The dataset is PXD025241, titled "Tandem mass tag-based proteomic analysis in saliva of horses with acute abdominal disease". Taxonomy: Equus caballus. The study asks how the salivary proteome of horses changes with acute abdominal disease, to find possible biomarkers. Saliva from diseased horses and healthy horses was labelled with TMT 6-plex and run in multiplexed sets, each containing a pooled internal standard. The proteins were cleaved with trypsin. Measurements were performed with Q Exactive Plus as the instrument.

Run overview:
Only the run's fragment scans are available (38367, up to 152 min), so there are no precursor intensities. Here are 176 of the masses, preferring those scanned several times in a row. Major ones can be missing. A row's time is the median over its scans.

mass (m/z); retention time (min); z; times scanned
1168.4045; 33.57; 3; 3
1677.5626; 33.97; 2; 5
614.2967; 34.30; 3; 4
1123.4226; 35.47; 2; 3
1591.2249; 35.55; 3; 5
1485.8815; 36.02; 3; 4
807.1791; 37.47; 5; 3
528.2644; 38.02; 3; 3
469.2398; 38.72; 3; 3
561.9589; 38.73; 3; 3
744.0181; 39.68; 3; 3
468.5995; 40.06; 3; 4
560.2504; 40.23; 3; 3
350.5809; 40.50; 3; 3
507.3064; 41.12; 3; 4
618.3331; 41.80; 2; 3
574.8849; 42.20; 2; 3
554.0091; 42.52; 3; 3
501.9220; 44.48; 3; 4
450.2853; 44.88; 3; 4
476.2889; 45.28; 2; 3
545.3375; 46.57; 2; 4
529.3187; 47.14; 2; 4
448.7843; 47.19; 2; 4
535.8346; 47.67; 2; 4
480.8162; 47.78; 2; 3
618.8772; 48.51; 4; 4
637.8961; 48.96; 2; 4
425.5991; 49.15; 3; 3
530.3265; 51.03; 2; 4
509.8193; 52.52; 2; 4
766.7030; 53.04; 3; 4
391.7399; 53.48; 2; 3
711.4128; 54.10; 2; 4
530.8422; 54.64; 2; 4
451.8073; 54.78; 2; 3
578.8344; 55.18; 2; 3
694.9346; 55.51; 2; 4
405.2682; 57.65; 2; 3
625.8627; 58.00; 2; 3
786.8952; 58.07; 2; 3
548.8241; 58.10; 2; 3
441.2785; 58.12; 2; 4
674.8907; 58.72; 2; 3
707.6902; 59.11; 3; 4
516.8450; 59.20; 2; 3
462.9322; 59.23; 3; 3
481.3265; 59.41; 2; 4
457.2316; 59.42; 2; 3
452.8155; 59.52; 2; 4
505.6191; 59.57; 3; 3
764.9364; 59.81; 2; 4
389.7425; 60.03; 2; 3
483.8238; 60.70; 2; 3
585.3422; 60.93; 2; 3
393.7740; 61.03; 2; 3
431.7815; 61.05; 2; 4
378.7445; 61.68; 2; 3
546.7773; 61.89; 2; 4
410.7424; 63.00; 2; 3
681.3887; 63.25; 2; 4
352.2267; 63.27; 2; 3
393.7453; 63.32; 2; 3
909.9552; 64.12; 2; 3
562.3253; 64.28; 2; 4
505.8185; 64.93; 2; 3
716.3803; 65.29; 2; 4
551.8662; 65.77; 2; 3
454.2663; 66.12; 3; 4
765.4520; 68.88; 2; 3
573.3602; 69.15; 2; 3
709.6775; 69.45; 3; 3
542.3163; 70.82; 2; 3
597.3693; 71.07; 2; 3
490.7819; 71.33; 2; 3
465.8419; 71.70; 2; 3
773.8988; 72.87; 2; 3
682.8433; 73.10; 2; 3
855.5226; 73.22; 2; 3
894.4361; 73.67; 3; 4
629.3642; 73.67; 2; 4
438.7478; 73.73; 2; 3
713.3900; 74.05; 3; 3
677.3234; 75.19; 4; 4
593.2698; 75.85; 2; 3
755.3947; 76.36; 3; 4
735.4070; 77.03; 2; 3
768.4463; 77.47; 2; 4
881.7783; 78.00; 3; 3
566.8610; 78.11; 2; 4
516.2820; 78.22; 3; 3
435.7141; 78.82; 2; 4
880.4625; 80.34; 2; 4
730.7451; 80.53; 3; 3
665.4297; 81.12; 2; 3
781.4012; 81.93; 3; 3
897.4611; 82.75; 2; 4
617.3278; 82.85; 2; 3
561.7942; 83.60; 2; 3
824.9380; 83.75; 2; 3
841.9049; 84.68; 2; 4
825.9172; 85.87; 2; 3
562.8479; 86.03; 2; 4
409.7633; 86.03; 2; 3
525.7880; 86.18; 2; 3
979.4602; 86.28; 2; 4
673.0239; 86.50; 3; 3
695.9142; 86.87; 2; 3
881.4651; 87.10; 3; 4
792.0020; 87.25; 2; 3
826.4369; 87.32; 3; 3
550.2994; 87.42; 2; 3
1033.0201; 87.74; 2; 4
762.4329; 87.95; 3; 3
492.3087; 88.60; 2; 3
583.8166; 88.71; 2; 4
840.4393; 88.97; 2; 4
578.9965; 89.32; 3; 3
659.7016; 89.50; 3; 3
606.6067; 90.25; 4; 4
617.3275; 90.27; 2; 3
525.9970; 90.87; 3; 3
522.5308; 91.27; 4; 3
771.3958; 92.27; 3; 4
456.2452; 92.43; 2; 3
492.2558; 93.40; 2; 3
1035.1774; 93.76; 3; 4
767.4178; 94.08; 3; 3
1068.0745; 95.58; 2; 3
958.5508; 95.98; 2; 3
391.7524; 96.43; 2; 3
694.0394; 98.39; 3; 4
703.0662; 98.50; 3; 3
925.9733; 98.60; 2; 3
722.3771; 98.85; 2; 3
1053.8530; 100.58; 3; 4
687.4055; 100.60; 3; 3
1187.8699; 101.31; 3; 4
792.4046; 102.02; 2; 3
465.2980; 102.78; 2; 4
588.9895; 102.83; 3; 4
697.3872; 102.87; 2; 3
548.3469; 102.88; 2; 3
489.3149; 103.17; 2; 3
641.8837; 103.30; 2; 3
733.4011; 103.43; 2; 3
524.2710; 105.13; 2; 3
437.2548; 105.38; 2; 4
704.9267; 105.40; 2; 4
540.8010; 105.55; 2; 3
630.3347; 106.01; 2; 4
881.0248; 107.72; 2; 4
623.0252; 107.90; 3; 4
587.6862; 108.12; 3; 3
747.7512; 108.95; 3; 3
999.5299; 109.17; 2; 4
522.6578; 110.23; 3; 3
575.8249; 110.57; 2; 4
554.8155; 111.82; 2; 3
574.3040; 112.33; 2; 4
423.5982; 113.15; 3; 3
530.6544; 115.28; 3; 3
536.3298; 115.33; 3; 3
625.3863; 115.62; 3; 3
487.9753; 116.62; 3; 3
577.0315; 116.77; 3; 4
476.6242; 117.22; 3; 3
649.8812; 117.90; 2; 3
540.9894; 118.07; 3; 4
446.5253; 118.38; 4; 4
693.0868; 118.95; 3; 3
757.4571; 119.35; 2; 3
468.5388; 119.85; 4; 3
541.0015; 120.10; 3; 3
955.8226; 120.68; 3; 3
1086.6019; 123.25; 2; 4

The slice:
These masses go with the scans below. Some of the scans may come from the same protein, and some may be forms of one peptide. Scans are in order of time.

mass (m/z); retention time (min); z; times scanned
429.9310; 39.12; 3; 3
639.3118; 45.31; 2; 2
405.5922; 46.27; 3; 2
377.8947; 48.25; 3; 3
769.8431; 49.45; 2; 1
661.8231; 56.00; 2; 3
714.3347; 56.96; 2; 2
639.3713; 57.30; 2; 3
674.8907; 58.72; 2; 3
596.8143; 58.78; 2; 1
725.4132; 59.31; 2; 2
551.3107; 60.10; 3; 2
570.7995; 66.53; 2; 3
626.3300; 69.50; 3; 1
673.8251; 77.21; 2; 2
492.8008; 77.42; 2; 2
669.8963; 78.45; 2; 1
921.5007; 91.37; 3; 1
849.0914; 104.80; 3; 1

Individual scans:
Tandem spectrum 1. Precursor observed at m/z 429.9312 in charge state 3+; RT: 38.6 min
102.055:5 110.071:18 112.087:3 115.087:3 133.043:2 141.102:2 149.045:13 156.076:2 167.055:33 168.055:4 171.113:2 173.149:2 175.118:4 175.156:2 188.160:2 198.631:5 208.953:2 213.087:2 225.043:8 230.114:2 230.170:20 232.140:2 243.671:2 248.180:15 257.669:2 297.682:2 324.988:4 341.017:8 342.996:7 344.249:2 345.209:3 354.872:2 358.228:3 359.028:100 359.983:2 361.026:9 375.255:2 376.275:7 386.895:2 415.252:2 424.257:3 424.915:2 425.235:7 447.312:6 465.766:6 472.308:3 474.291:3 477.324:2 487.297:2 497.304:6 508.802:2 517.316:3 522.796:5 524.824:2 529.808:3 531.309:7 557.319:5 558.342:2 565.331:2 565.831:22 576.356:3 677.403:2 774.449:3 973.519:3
What each peak is: 376.275 y1 +K[+229.1629]; 447.312 y2 +A; 576.356 y3 +E; 677.403 y4 +T; 774.449 y5 +P; 358.228 b1 +[+229.1629]-Q; 257.669 b2^2 +R; 558.342 y3-H2O; 497.304 b2-NH3; 297.682 b3-NH3^2; 424.257 precursor-NH3^3; 102.055 immonium E; 112.087 immonium R-NH3; 230.170 intact tag
Candidate: [+229.1629]-QRPTEAK[+229.1629]
Certainty: good

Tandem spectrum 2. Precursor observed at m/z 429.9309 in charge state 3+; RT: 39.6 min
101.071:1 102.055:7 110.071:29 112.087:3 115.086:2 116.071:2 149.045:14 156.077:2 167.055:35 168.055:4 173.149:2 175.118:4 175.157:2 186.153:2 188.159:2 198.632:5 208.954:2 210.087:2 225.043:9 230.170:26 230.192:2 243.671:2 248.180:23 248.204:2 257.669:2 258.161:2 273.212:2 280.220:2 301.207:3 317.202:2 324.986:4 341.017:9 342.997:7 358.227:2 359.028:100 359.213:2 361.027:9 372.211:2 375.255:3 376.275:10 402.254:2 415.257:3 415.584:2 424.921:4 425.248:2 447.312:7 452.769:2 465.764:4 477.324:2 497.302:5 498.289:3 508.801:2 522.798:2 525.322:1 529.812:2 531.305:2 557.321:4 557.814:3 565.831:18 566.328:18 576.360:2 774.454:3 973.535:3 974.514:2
The same precursor as scan 1. Shared peaks include scan 1's b1, b2^2, y1, y2, y3 and y5.
What each peak is: 376.275 y1 +K[+229.1629]; 447.312 y2 +A; 576.360 y3 +E; 774.454 y5 +PT; 358.227 b1 +[+229.1629]-Q; 257.669 b2^2 +R; 497.302 b2-NH3; 101.071 immonium Q; 102.055 immonium E; 112.087 immonium R-NH3; 230.170 intact tag
Candidate: [+229.1629]-QRPTEAK[+229.1629]
Certainty: fair

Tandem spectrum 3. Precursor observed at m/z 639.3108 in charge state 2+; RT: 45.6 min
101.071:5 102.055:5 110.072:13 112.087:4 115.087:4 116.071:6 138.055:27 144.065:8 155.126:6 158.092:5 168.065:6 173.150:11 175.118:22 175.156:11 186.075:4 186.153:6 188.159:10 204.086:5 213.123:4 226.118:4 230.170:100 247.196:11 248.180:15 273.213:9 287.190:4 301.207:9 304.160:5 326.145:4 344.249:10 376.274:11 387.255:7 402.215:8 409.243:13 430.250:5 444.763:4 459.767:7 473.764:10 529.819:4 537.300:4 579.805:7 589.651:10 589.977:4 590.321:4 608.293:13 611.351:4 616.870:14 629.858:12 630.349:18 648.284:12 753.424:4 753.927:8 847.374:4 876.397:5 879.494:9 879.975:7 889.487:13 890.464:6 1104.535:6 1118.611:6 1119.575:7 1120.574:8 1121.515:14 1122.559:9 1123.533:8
What each peak is: 175.118 y1 +R; 648.284 y6; 876.397 y8 +LD; 287.190 b1 +[+229.1629]-G; 402.215 b2 +D; 847.374 b6; 158.092 y1-NH3; 101.071 immonium Q; 112.087 immonium R-NH3; 230.170 intact tag
Candidate: [+229.1629]-GDLDC[+57.0215]GAGQR
Certainty: fair

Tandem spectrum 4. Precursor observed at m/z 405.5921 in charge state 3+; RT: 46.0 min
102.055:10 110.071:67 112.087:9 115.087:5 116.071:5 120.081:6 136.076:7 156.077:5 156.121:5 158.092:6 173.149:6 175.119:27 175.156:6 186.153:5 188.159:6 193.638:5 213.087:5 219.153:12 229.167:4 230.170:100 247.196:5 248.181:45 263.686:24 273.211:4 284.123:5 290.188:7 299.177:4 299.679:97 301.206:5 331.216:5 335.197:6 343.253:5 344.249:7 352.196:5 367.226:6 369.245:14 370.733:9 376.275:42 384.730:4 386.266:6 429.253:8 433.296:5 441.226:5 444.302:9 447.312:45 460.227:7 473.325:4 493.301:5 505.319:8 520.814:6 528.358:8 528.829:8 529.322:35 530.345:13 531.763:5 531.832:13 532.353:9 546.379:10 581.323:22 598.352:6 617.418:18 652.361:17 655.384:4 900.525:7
What each peak is: 376.275 y1 +K[+229.1629]; 447.312 y2 +A; 546.379 y3 +V; 617.418 y4 +A; 386.266 b1 +[+229.1629]-R; 193.638 b1^2; 598.352 b3 +PD; 299.679 b3^2; 335.197 b4^2 +A; 384.730 b5^2 +V; 581.323 b3-NH3; 652.361 b4-NH3; 284.123 internal PDA; 112.087 immonium R-NH3; 230.170 intact tag
Candidate: [+229.1629]-RPDAVAK[+229.1629]
Certainty: firm

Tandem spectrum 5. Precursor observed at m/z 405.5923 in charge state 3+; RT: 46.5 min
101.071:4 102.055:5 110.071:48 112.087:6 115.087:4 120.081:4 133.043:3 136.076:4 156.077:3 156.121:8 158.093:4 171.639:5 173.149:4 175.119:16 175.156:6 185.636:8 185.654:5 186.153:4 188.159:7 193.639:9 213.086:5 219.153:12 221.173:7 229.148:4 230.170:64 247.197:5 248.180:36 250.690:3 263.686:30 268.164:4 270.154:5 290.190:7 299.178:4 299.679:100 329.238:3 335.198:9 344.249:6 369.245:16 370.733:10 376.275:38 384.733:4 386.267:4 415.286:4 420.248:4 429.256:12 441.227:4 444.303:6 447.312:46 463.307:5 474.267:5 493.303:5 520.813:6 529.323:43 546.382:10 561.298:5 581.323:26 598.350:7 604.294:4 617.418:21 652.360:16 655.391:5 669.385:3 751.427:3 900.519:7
Same precursor as scan 4. The peaks in common include scan 4's b3, b3^2, b4^2, b5^2, y1, y2, y3 and y4.
What each peak is: 376.275 y1 +K[+229.1629]; 447.312 y2 +A; 546.382 y3 +V; 617.418 y4 +A; 386.267 b1 +[+229.1629]-R; 193.639 b1^2; 598.350 b3 +PD; 299.679 b3^2; 669.385 b4 +A; 335.198 b4^2; 384.733 b5^2 +V; 420.248 b6^2 +A; 581.323 b3-NH3; 652.360 b4-NH3; 751.427 b5-NH3; 112.087 immonium R-NH3; 230.170 intact tag
Candidate: [+229.1629]-RPDAVAK[+229.1629]
Certainty: good

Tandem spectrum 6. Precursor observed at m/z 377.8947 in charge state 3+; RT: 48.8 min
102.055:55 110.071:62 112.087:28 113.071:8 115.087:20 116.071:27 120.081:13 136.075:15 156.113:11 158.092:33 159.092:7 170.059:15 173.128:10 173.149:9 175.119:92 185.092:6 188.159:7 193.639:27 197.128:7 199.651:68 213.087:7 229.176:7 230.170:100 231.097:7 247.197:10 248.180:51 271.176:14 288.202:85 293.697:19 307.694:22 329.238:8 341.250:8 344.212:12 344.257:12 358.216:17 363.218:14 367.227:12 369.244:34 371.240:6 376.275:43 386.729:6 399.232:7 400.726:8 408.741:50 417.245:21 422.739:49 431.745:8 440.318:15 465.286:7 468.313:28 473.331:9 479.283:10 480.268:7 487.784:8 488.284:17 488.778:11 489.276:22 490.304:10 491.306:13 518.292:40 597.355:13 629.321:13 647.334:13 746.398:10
What each peak is: 175.119 y1 +R; 288.202 y2 +L; 417.245 y3 +E; 518.292 y4 +T; 647.334 y5 +E; 746.398 y6 +V; 193.639 b1^2 +[+229.1629]-R; 307.694 b3^2 +VE; 358.216 b4^2 +T; 422.739 b5^2 +E; 479.283 b6^2 +L; 158.092 y1-NH3; 271.176 y2-NH3; 399.232 y3-H2O; 629.321 y5-H2O; 468.313 b2-NH3; 597.355 b3-NH3; 102.055 immonium E; 112.087 immonium R-NH3; 230.170 intact tag
Candidate: [+229.1629]-RVETELR
Certainty: firm

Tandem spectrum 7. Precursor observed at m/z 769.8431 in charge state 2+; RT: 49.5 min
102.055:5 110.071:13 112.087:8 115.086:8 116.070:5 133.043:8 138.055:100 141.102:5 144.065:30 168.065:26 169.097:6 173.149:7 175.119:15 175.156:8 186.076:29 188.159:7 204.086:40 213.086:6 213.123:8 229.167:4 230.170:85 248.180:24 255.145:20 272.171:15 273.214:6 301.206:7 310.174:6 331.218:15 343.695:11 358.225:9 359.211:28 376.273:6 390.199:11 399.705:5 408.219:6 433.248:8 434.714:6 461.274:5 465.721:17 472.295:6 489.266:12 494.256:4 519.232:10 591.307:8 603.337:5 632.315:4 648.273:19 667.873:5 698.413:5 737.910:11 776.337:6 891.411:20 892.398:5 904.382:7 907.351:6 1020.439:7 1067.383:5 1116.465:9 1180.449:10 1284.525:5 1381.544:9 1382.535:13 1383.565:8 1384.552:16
What each peak is: 175.119 y1 +R; 272.171 y2 +P; 519.232 y4 +SC[+57.0215]; 648.273 y5 +E; 907.351 y8 +SGD; 1067.383 y9 +C[+57.0215]; 1180.449 y10 +L; 359.211 b1 +[+229.1629]-E; 472.295 b2 +L; 632.315 b3 +C[+57.0215]; 891.411 b6 +SGD; 1020.439 b7 +E; 255.145 y2-NH3; 331.218 a1; 102.055 immonium E; 112.087 immonium R-NH3; 133.043 immonium C(cam); 230.170 intact tag
Candidate: [+229.1629]-ELC[+57.0215]SGDESC[+57.0215]PR
Certainty: firm

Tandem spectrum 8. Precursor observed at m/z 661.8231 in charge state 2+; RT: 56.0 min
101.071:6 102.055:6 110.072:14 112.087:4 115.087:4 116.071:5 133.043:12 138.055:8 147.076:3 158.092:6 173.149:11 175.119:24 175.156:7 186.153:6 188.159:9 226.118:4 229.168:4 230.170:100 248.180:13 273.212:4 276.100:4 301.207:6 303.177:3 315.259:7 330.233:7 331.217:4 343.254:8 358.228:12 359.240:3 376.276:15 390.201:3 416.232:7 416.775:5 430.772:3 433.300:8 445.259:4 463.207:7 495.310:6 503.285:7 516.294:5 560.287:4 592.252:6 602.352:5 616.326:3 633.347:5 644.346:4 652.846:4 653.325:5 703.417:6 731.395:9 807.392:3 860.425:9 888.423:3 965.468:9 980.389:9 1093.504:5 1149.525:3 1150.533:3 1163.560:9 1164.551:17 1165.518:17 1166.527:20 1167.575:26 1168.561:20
What each peak is: 175.119 y1 +R; 303.177 y2 +Q; 463.207 y3 +C[+57.0215]; 592.252 y4 +E; 980.389 y7 +C[+57.0215]VE; 343.254 b1 +[+229.1629]-I; 503.285 b2 +C[+57.0215]; 602.352 b3 +V; 731.395 b4 +E; 158.092 y1-NH3; 315.259 a1; 101.071 immonium Q; 102.055 immonium E; 112.087 immonium R-NH3; 133.043 immonium C(cam); 230.170 intact tag
Candidate: [+229.1629]-IC[+57.0215]VEEC[+57.0215]QR
Certainty: firm

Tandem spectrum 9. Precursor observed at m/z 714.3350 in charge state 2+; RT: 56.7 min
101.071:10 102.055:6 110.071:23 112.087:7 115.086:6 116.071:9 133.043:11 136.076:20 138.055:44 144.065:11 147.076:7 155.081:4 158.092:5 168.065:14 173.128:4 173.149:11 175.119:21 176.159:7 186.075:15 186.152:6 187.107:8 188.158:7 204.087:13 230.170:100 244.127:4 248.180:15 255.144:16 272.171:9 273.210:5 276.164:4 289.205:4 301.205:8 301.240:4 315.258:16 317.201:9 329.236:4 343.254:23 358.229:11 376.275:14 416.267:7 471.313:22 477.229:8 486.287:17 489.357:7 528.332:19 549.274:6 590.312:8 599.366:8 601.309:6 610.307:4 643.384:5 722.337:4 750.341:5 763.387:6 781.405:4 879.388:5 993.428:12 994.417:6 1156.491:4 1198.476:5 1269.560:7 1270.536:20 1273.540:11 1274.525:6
What each peak is: 175.119 y1 +R; 272.171 y2 +P; 549.274 y4 +NY; 317.201 b1 +[+229.1629]-S; 477.229 b2 +C[+57.0215]; 590.312 b3 +L; 750.341 b4 +C[+57.0215]; 879.388 b5 +E; 993.428 b6 +N; 1156.491 b7 +Y; 158.092 y1-NH3; 255.144 y2-NH3; 289.205 a1; 102.055 immonium E; 112.087 immonium R-NH3; 133.043 immonium C(cam); 136.076 immonium Y; 230.170 intact tag
Candidate: [+229.1629]-SC[+57.0215]LC[+57.0215]ENYPR
Certainty: firm

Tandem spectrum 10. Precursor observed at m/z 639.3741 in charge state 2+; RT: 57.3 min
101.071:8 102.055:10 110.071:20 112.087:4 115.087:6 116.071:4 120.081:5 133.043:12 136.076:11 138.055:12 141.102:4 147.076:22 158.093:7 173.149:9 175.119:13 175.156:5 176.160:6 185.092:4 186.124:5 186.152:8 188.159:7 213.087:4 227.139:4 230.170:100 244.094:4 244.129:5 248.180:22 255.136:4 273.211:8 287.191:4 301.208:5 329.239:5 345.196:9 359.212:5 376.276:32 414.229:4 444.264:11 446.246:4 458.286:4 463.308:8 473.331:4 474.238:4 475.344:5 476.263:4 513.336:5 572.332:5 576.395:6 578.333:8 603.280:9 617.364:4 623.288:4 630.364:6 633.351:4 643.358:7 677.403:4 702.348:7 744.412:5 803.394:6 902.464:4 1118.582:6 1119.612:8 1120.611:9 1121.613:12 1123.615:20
What each peak is: 376.276 y1 +K[+229.1629]; 475.344 y2 +V; 576.395 y3 +T; 345.196 b1 +[+229.1629]-D; 474.238 b2 +E; 603.280 b3 +E; 702.348 b4 +V; 803.394 b5 +T; 902.464 b6 +V; 446.246 a2; 630.364 precursor-H2O^2; 102.055 immonium E; 230.170 intact tag
Candidate: [+229.1629]-DEEVTVK[+229.1629]
Certainty: firm

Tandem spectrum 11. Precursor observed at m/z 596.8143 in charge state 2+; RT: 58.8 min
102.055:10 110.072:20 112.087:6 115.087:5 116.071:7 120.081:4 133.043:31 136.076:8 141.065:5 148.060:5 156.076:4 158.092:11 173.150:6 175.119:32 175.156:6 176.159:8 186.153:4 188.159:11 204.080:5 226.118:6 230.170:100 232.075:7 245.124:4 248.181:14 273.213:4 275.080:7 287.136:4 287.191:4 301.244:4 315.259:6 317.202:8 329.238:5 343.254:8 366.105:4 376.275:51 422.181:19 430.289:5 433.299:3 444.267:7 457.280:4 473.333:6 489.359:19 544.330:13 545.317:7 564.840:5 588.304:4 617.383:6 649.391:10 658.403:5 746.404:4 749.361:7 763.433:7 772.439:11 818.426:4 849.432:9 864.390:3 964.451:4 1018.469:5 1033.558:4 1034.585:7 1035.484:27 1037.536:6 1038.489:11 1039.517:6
What each peak is: 175.119 y1 +R; 749.361 y6; 864.390 y7 +D; 329.238 b1 +[+229.1629]-V; 444.267 b2 +D; 545.317 b3 +T; 658.403 b4 +L; 818.426 b5 +C[+57.0215]; 158.092 y1-NH3; 287.136 y2-NH3; 301.244 a1; 588.304 precursor-NH3^2; 102.055 immonium E; 112.087 immonium R-NH3; 133.043 immonium C(cam); 230.170 intact tag
Candidate: [+229.1629]-VDTLC[+57.0215]AER
Certainty: fair

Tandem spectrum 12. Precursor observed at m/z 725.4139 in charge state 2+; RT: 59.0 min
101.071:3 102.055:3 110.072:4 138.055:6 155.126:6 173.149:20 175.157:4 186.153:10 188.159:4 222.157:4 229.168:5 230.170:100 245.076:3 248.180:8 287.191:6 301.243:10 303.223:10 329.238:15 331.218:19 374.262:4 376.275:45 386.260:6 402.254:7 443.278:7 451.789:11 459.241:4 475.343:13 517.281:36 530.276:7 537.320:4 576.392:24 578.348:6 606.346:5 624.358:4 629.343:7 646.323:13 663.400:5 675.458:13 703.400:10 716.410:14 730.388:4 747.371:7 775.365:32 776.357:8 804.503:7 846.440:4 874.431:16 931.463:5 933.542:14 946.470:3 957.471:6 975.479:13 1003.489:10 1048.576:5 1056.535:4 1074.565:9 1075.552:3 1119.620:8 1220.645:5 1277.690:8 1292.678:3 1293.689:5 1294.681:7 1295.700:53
Against scan 10, the neutral mass is about 172.08 Da heavier. Shared peaks include that scan's y1, y2 and y3. Shifted by that mass: that scan's b1 to 517.281 (b3 here), b2 to 646.323 (b4 here), b3 to 775.365 (b5 here), b4 to 874.431 (b6 here), b5 to 975.479 (b7 here).
What each peak is: 376.275 y1 +K[+229.1629]; 475.343 y2 +V; 576.392 y3 +T; 675.458 y4 +V; 804.503 y5 +E; 933.542 y6 +E; 1048.576 y7 +D; 1119.620 y8 +A; 331.218 b1 +[+229.1629]-T; 402.254 b2 +A; 517.281 b3 +D; 646.323 b4 +E; 775.365 b5 +E; 874.431 b6 +V; 975.479 b7 +T; 957.471 b7-H2O; 1056.535 b8-H2O; 303.223 a1; 374.262 a2; 747.371 a5; 846.440 a6; 716.410 precursor-H2O^2; 245.076 internal DE; 102.055 immonium E; 230.170 intact tag
Candidate: [+229.1629]-TADEEVTVK[+229.1629]
Certainty: firm

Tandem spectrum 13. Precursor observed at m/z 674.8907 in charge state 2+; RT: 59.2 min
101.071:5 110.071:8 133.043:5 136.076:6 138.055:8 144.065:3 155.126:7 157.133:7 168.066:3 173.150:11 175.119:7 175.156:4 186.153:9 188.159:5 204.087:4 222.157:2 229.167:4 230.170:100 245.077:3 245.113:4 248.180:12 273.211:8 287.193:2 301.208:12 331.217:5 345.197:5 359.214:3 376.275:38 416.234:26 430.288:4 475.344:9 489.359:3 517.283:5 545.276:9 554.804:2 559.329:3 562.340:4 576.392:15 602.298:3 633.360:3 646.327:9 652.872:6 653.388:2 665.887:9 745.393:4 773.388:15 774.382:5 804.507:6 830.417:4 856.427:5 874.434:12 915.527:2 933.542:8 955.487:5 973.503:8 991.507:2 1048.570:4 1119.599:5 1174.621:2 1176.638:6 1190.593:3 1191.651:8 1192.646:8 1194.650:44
Compared with scan 10, the neutral mass is about 71.03 Da heavier. Shared peaks include that scan's y1, y2 and y3. Shifted by that mass: scan 10's b1 to 416.234 (b2 here), b2 to 545.276 (b3 here), b4 to 773.388 (b5 here), b5 to 874.434 (b6 here), b6 to 973.503 (b7 here).
What each peak is: 376.275 y1 +K[+229.1629]; 475.344 y2 +V; 576.392 y3 +T; 804.507 y5 +EV; 933.542 y6 +E; 1048.570 y7 +D; 301.208 b1 +[+229.1629]-A; 416.234 b2 +D; 545.276 b3 +E; 773.388 b5 +EV; 874.434 b6 +T; 973.503 b7 +V; 915.527 y6-H2O; 856.427 b6-H2O; 955.487 b7-H2O; 273.211 a1; 517.283 a3; 745.393 a5; 665.887 precursor-H2O^2; 230.170 intact tag
Candidate: [+229.1629]-ADEEVTVK[+229.1629]
Certainty: firm

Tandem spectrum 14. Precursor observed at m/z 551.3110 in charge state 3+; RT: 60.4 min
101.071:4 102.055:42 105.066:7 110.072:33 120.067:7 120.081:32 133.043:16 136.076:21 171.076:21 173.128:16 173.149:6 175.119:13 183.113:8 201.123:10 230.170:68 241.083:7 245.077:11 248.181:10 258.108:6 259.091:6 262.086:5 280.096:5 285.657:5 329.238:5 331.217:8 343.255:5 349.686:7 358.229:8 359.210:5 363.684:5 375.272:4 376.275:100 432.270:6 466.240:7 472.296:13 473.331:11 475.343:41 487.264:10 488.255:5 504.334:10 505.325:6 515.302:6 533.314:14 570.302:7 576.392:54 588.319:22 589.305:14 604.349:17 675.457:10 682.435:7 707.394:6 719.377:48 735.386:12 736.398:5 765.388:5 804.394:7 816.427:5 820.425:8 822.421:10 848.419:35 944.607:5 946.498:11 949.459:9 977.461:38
Against scan 12, the neutral mass is about 202.10 Da heavier. Shared peaks include that scan's b1, y1, y2, y3 and y4. Shifted by that mass: that scan's b2 to 604.349 (b4 here), b3 to 719.377 (b5 here), b4 to 848.419 (b6 here), b5 to 977.461 (b7 here).
What each peak is: 376.275 y1 +K[+229.1629]; 475.343 y2 +V; 576.392 y3 +T; 675.457 y4 +V; 331.217 b1 +[+229.1629]-T; 432.270 b2 +T; 533.314 b3 +T; 604.349 b4 +A; 719.377 b5 +D; 848.419 b6 +E; 977.461 b7 +E; 515.302 b3-H2O; 820.425 a6; 102.055 immonium E; 230.170 intact tag
Candidate: [+229.1629]-TTTADEEVTVK[+229.1629]
Certainty: firm

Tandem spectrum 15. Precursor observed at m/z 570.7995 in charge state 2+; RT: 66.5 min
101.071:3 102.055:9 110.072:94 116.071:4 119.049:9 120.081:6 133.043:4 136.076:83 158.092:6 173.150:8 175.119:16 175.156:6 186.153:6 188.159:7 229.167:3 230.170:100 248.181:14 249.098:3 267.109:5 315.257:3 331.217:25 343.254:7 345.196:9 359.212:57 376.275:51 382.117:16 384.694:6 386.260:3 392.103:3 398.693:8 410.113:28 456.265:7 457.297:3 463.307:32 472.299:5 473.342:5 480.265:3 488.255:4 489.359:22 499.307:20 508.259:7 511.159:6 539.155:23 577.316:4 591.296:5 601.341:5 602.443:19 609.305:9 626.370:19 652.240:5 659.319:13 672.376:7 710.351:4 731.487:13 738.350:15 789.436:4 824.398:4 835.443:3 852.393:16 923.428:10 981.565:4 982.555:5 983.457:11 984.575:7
What each peak is: 175.119 y1 +R; 359.212 b1 +[+229.1629]-E; 488.255 b2 +E; 601.341 b3 +L; 672.376 b4 +A; 835.443 b5 +Y; 158.092 y1-NH3; 331.217 a1; 102.055 immonium E; 136.076 immonium Y; 230.170 intact tag
Candidate: [+229.1629]-EELAYMR
Certainty: fair

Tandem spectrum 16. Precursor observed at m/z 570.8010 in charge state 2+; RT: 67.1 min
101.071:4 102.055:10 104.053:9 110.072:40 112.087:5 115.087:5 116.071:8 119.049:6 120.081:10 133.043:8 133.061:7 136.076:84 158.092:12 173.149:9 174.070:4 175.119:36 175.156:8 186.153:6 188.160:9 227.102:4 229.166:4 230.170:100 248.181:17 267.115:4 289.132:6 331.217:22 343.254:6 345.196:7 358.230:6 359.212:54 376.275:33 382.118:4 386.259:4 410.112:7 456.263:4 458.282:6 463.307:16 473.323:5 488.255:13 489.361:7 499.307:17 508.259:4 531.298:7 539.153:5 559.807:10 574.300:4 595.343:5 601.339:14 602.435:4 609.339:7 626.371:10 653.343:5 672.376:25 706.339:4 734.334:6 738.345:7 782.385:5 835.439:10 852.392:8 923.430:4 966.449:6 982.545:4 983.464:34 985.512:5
What each peak is: 175.119 y1 +R; 653.343 y5; 782.385 y6 +E; 359.212 b1 +[+229.1629]-E; 488.255 b2 +E; 601.339 b3 +L; 672.376 b4 +A; 835.439 b5 +Y; 158.092 y1-NH3; 289.132 y2-NH3; 331.217 a1; 102.055 immonium E; 104.053 immonium M; 112.087 immonium R-NH3; 136.076 immonium Y; 230.170 intact tag
Candidate: [+229.1629]-EELAYMR
Certainty: firm

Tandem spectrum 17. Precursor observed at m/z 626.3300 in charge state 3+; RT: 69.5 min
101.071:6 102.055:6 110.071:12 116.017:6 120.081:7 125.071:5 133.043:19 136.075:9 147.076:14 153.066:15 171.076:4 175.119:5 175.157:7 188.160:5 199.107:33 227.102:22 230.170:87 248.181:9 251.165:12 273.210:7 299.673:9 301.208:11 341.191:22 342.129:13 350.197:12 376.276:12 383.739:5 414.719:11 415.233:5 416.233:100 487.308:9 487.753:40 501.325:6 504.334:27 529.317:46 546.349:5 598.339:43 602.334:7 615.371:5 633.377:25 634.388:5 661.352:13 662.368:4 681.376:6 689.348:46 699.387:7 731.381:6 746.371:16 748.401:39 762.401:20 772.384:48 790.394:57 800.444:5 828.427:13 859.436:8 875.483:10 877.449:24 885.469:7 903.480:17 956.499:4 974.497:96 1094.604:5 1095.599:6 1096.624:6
What each peak is: -
Candidate: unassigned

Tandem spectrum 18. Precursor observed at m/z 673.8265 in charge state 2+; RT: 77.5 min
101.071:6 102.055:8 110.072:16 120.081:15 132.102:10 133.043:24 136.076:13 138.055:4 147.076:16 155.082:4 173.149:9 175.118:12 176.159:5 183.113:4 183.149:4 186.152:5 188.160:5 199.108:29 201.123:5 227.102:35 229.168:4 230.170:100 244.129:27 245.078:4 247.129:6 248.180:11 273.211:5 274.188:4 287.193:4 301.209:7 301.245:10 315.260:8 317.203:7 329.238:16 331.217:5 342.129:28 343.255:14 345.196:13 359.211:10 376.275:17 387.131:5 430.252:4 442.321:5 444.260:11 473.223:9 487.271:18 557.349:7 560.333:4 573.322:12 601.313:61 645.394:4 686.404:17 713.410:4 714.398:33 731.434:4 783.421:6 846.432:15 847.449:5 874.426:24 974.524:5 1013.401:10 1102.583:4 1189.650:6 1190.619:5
What each peak is: 132.102 y1 +L; 247.129 y2 +D; 473.223 y4 +PE; 359.211 b1 +[+229.1629]-E; 487.271 b2 +Q; 601.313 b3 +N; 714.398 b4 +I; 874.426 b5 +C[+57.0215]; 331.217 a1; 573.322 a3; 686.404 a4; 846.432 a5; 342.129 internal PED; 387.131 internal C[+57.0215]PE; 101.071 immonium Q; 102.055 immonium E; 133.043 immonium C(cam); 230.170 intact tag
Candidate: [+229.1629]-EQNIC[+57.0215]PEDL
Certainty: firm

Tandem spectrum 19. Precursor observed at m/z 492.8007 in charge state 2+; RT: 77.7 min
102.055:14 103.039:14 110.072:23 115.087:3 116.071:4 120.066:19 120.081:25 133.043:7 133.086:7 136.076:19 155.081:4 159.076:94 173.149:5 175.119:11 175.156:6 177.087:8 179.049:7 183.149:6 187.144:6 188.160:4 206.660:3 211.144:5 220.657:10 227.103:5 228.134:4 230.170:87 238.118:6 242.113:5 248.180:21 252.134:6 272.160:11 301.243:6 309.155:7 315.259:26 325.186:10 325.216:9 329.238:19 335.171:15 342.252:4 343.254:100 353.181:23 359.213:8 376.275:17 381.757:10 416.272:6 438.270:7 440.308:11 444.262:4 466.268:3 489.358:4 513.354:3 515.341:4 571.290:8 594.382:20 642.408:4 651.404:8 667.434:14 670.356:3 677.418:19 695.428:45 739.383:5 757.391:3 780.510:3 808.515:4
What each peak is: 120.066 y1 +T; 177.087 y2 +G; 343.254 b1 +[+229.1629]-L; 440.308 b2 +P; 594.382 b4 +PG; 695.428 b5 +T; 808.515 b6 +I; 102.055 y1-H2O; 159.076 y2-H2O; 272.160 y3-H2O; 677.418 b5-H2O; 315.259 a1; 667.434 a5; 155.081 internal PG; 252.134 internal PPG; 353.181 internal PPGT; 466.268 internal PPGTI; 230.170 intact tag
Candidate: [+229.1629]-LPPGTIGT
Certainty: firm

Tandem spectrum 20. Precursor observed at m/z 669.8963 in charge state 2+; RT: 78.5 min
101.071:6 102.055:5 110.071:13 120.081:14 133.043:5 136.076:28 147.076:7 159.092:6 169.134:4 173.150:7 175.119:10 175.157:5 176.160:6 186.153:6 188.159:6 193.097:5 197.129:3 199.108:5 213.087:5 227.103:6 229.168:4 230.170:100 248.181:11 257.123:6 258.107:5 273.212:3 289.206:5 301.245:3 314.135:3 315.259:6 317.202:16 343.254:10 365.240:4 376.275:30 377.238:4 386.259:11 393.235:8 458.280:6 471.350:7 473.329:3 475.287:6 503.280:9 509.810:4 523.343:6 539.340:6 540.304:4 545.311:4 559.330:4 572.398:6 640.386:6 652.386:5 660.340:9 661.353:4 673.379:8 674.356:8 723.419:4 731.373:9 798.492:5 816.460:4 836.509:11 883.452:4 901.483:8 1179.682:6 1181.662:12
What each peak is: 376.275 y1 +K[+229.1629]; 539.340 y2 +Y; 640.386 y3 +T; 836.509 y5 +PV; 317.202 b1 +[+229.1629]-S; 503.280 b2 +W; 289.206 a1; 475.287 a2; 136.076 immonium Y; 159.092 immonium W; 230.170 intact tag
Candidate: [+229.1629]-SWPVTYK[+229.1629]
Certainty: firm

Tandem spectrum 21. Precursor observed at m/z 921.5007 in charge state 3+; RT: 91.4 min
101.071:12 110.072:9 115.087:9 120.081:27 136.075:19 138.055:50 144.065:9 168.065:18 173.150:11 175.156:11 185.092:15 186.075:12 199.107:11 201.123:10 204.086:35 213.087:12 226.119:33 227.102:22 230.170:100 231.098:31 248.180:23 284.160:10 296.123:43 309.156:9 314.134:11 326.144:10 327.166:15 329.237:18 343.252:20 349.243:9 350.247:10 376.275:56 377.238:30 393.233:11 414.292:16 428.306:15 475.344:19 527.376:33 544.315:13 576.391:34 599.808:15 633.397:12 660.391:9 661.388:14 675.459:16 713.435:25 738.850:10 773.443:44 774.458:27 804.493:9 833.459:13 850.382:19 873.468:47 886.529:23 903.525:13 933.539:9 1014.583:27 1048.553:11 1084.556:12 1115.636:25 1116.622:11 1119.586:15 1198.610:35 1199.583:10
Compared with scan 14, this peptide measures about 1110.57 Da heavier. Recurring here: scan 14's y1, y2, y3 and y4.
What each peak is: 376.275 y1 +K[+229.1629]; 475.344 y2 +V; 576.391 y3 +T; 675.459 y4 +V; 804.493 y5 +E; 933.539 y6 +E; 414.292 b2 +[+229.1629]-AI; 527.376 b3 +I; 773.443 b5 +MD; 886.529 b6 +L; 1014.583 b7 +Q; 1115.636 b8 +T; 309.156 internal QTP-H2O; 327.166 internal QTP; 101.071 immonium Q; 230.170 intact tag
Candidate: [+229.1629]-AIIMDLQTPQTTTADEEVTVK[+229.1629]
Certainty: firm

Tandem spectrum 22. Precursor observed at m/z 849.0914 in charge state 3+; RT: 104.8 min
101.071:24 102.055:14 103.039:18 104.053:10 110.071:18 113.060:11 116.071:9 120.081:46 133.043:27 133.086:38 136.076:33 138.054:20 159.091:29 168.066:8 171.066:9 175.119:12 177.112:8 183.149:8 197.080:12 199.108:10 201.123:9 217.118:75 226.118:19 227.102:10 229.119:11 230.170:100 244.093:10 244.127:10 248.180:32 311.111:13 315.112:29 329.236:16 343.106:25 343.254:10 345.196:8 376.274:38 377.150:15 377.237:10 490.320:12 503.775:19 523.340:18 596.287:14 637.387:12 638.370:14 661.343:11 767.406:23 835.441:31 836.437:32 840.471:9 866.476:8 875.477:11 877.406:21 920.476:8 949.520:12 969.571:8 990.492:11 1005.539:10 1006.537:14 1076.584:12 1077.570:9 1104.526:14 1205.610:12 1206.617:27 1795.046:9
What each peak is: 376.274 y1 +K[+229.1629]; 523.340 y2 +F; 638.370 y3 +D; 767.406 y4 +E; 866.476 y5 +V; 661.343 b4; 877.406 b6 +SE; 990.492 b7 +L; 1104.526 b8 +N; 1076.584 y7-H2O; 1077.570 y7-NH3; 1205.610 y8-NH3; 101.071 immonium Q; 102.055 immonium E; 104.053 immonium M; 120.081 immonium F; 230.170 intact tag; 1206.617 y8-NH3 iso1
Candidate: [+229.1629]-TSQDSELNSMQDLVEDFK[+229.1629] as its M+1 isotope
Certainty: firm

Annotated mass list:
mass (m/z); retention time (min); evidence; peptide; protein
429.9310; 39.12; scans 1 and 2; [+229.1629]-QRPTEAK[+229.1629]; KRT15 (or a close relative)
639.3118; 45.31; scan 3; [+229.1629]-GDLDC[+57.0215]GAGQR (uncertain); WAP domain-containing protein (A0A3Q2KWM2), if the peptide is right
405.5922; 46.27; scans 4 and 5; [+229.1629]-RPDAVAK[+229.1629]; IGHM
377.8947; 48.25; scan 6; [+229.1629]-RVETELR; PIP
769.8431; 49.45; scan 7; [+229.1629]-ELC[+57.0215]SGDESC[+57.0215]PR; WAP domain-containing protein (A0A3Q2KWM2)
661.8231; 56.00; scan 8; [+229.1629]-IC[+57.0215]VEEC[+57.0215]QR; WAP domain-containing protein (A0A3Q2KWM2)
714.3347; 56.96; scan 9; [+229.1629]-SC[+57.0215]LC[+57.0215]ENYPR; PIP
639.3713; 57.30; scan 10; [+229.1629]-DEEVTVK[+229.1629]; PIP
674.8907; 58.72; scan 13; [+229.1629]-ADEEVTVK[+229.1629]; PIP
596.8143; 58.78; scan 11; [+229.1629]-VDTLC[+57.0215]AER (uncertain); IF rod domain-containing protein (F7BP93), if the peptide is right
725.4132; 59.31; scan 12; [+229.1629]-TADEEVTVK[+229.1629]; PIP
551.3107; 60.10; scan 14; [+229.1629]-TTTADEEVTVK[+229.1629]; PIP
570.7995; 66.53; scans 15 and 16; [+229.1629]-EELAYMR; KRT15 (or a close relative)
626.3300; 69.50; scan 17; unknown; -
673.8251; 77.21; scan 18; [+229.1629]-EQNIC[+57.0215]PEDL; PIP
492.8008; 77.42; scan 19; [+229.1629]-LPPGTIGT; WAP domain-containing protein (A0A3Q2KWM2)
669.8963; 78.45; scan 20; [+229.1629]-SWPVTYK[+229.1629]; IGHM
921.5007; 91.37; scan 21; [+229.1629]-AIIMDLQTPQTTTADEEVTVK[+229.1629]; PIP
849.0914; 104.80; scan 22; [+229.1629]-TSQDSELNSMQDLVEDFK[+229.1629] as its M+1 isotope; IF rod domain-containing protein (F7BP93)

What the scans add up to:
- Scans 1 and 16: 2 peptides of Keratin 16 (KRT15, A0A5F5PUZ8). These scans cover residues 153-159 and 243-249 of its 528 residues. Scans 2 and 15 may belong here too.
- Scans 4, 5 and 20: 2 peptides of Ig mu chain C region (IGHM, A0A3Q2H908). These scans cover residues 298-304 and 447-453 of its 601 residues.
- Scans 6, 9, 10, 12, 13, 14, 18 and 21: 8 peptides of Prolactin-inducible protein homolog (PIP, F6V6R7). These scans cover residues 35-55, 57-63, 88-96 and 119-127 of its 146 residues.
- Scans 7, 8 and 19: 3 peptides of WAP domain-containing protein (LOC102148710, A0A3Q2KWM2). These scans cover residues 70-77, 113-120 and 123-133 of its 162 residues. Scan 3 may belong here too.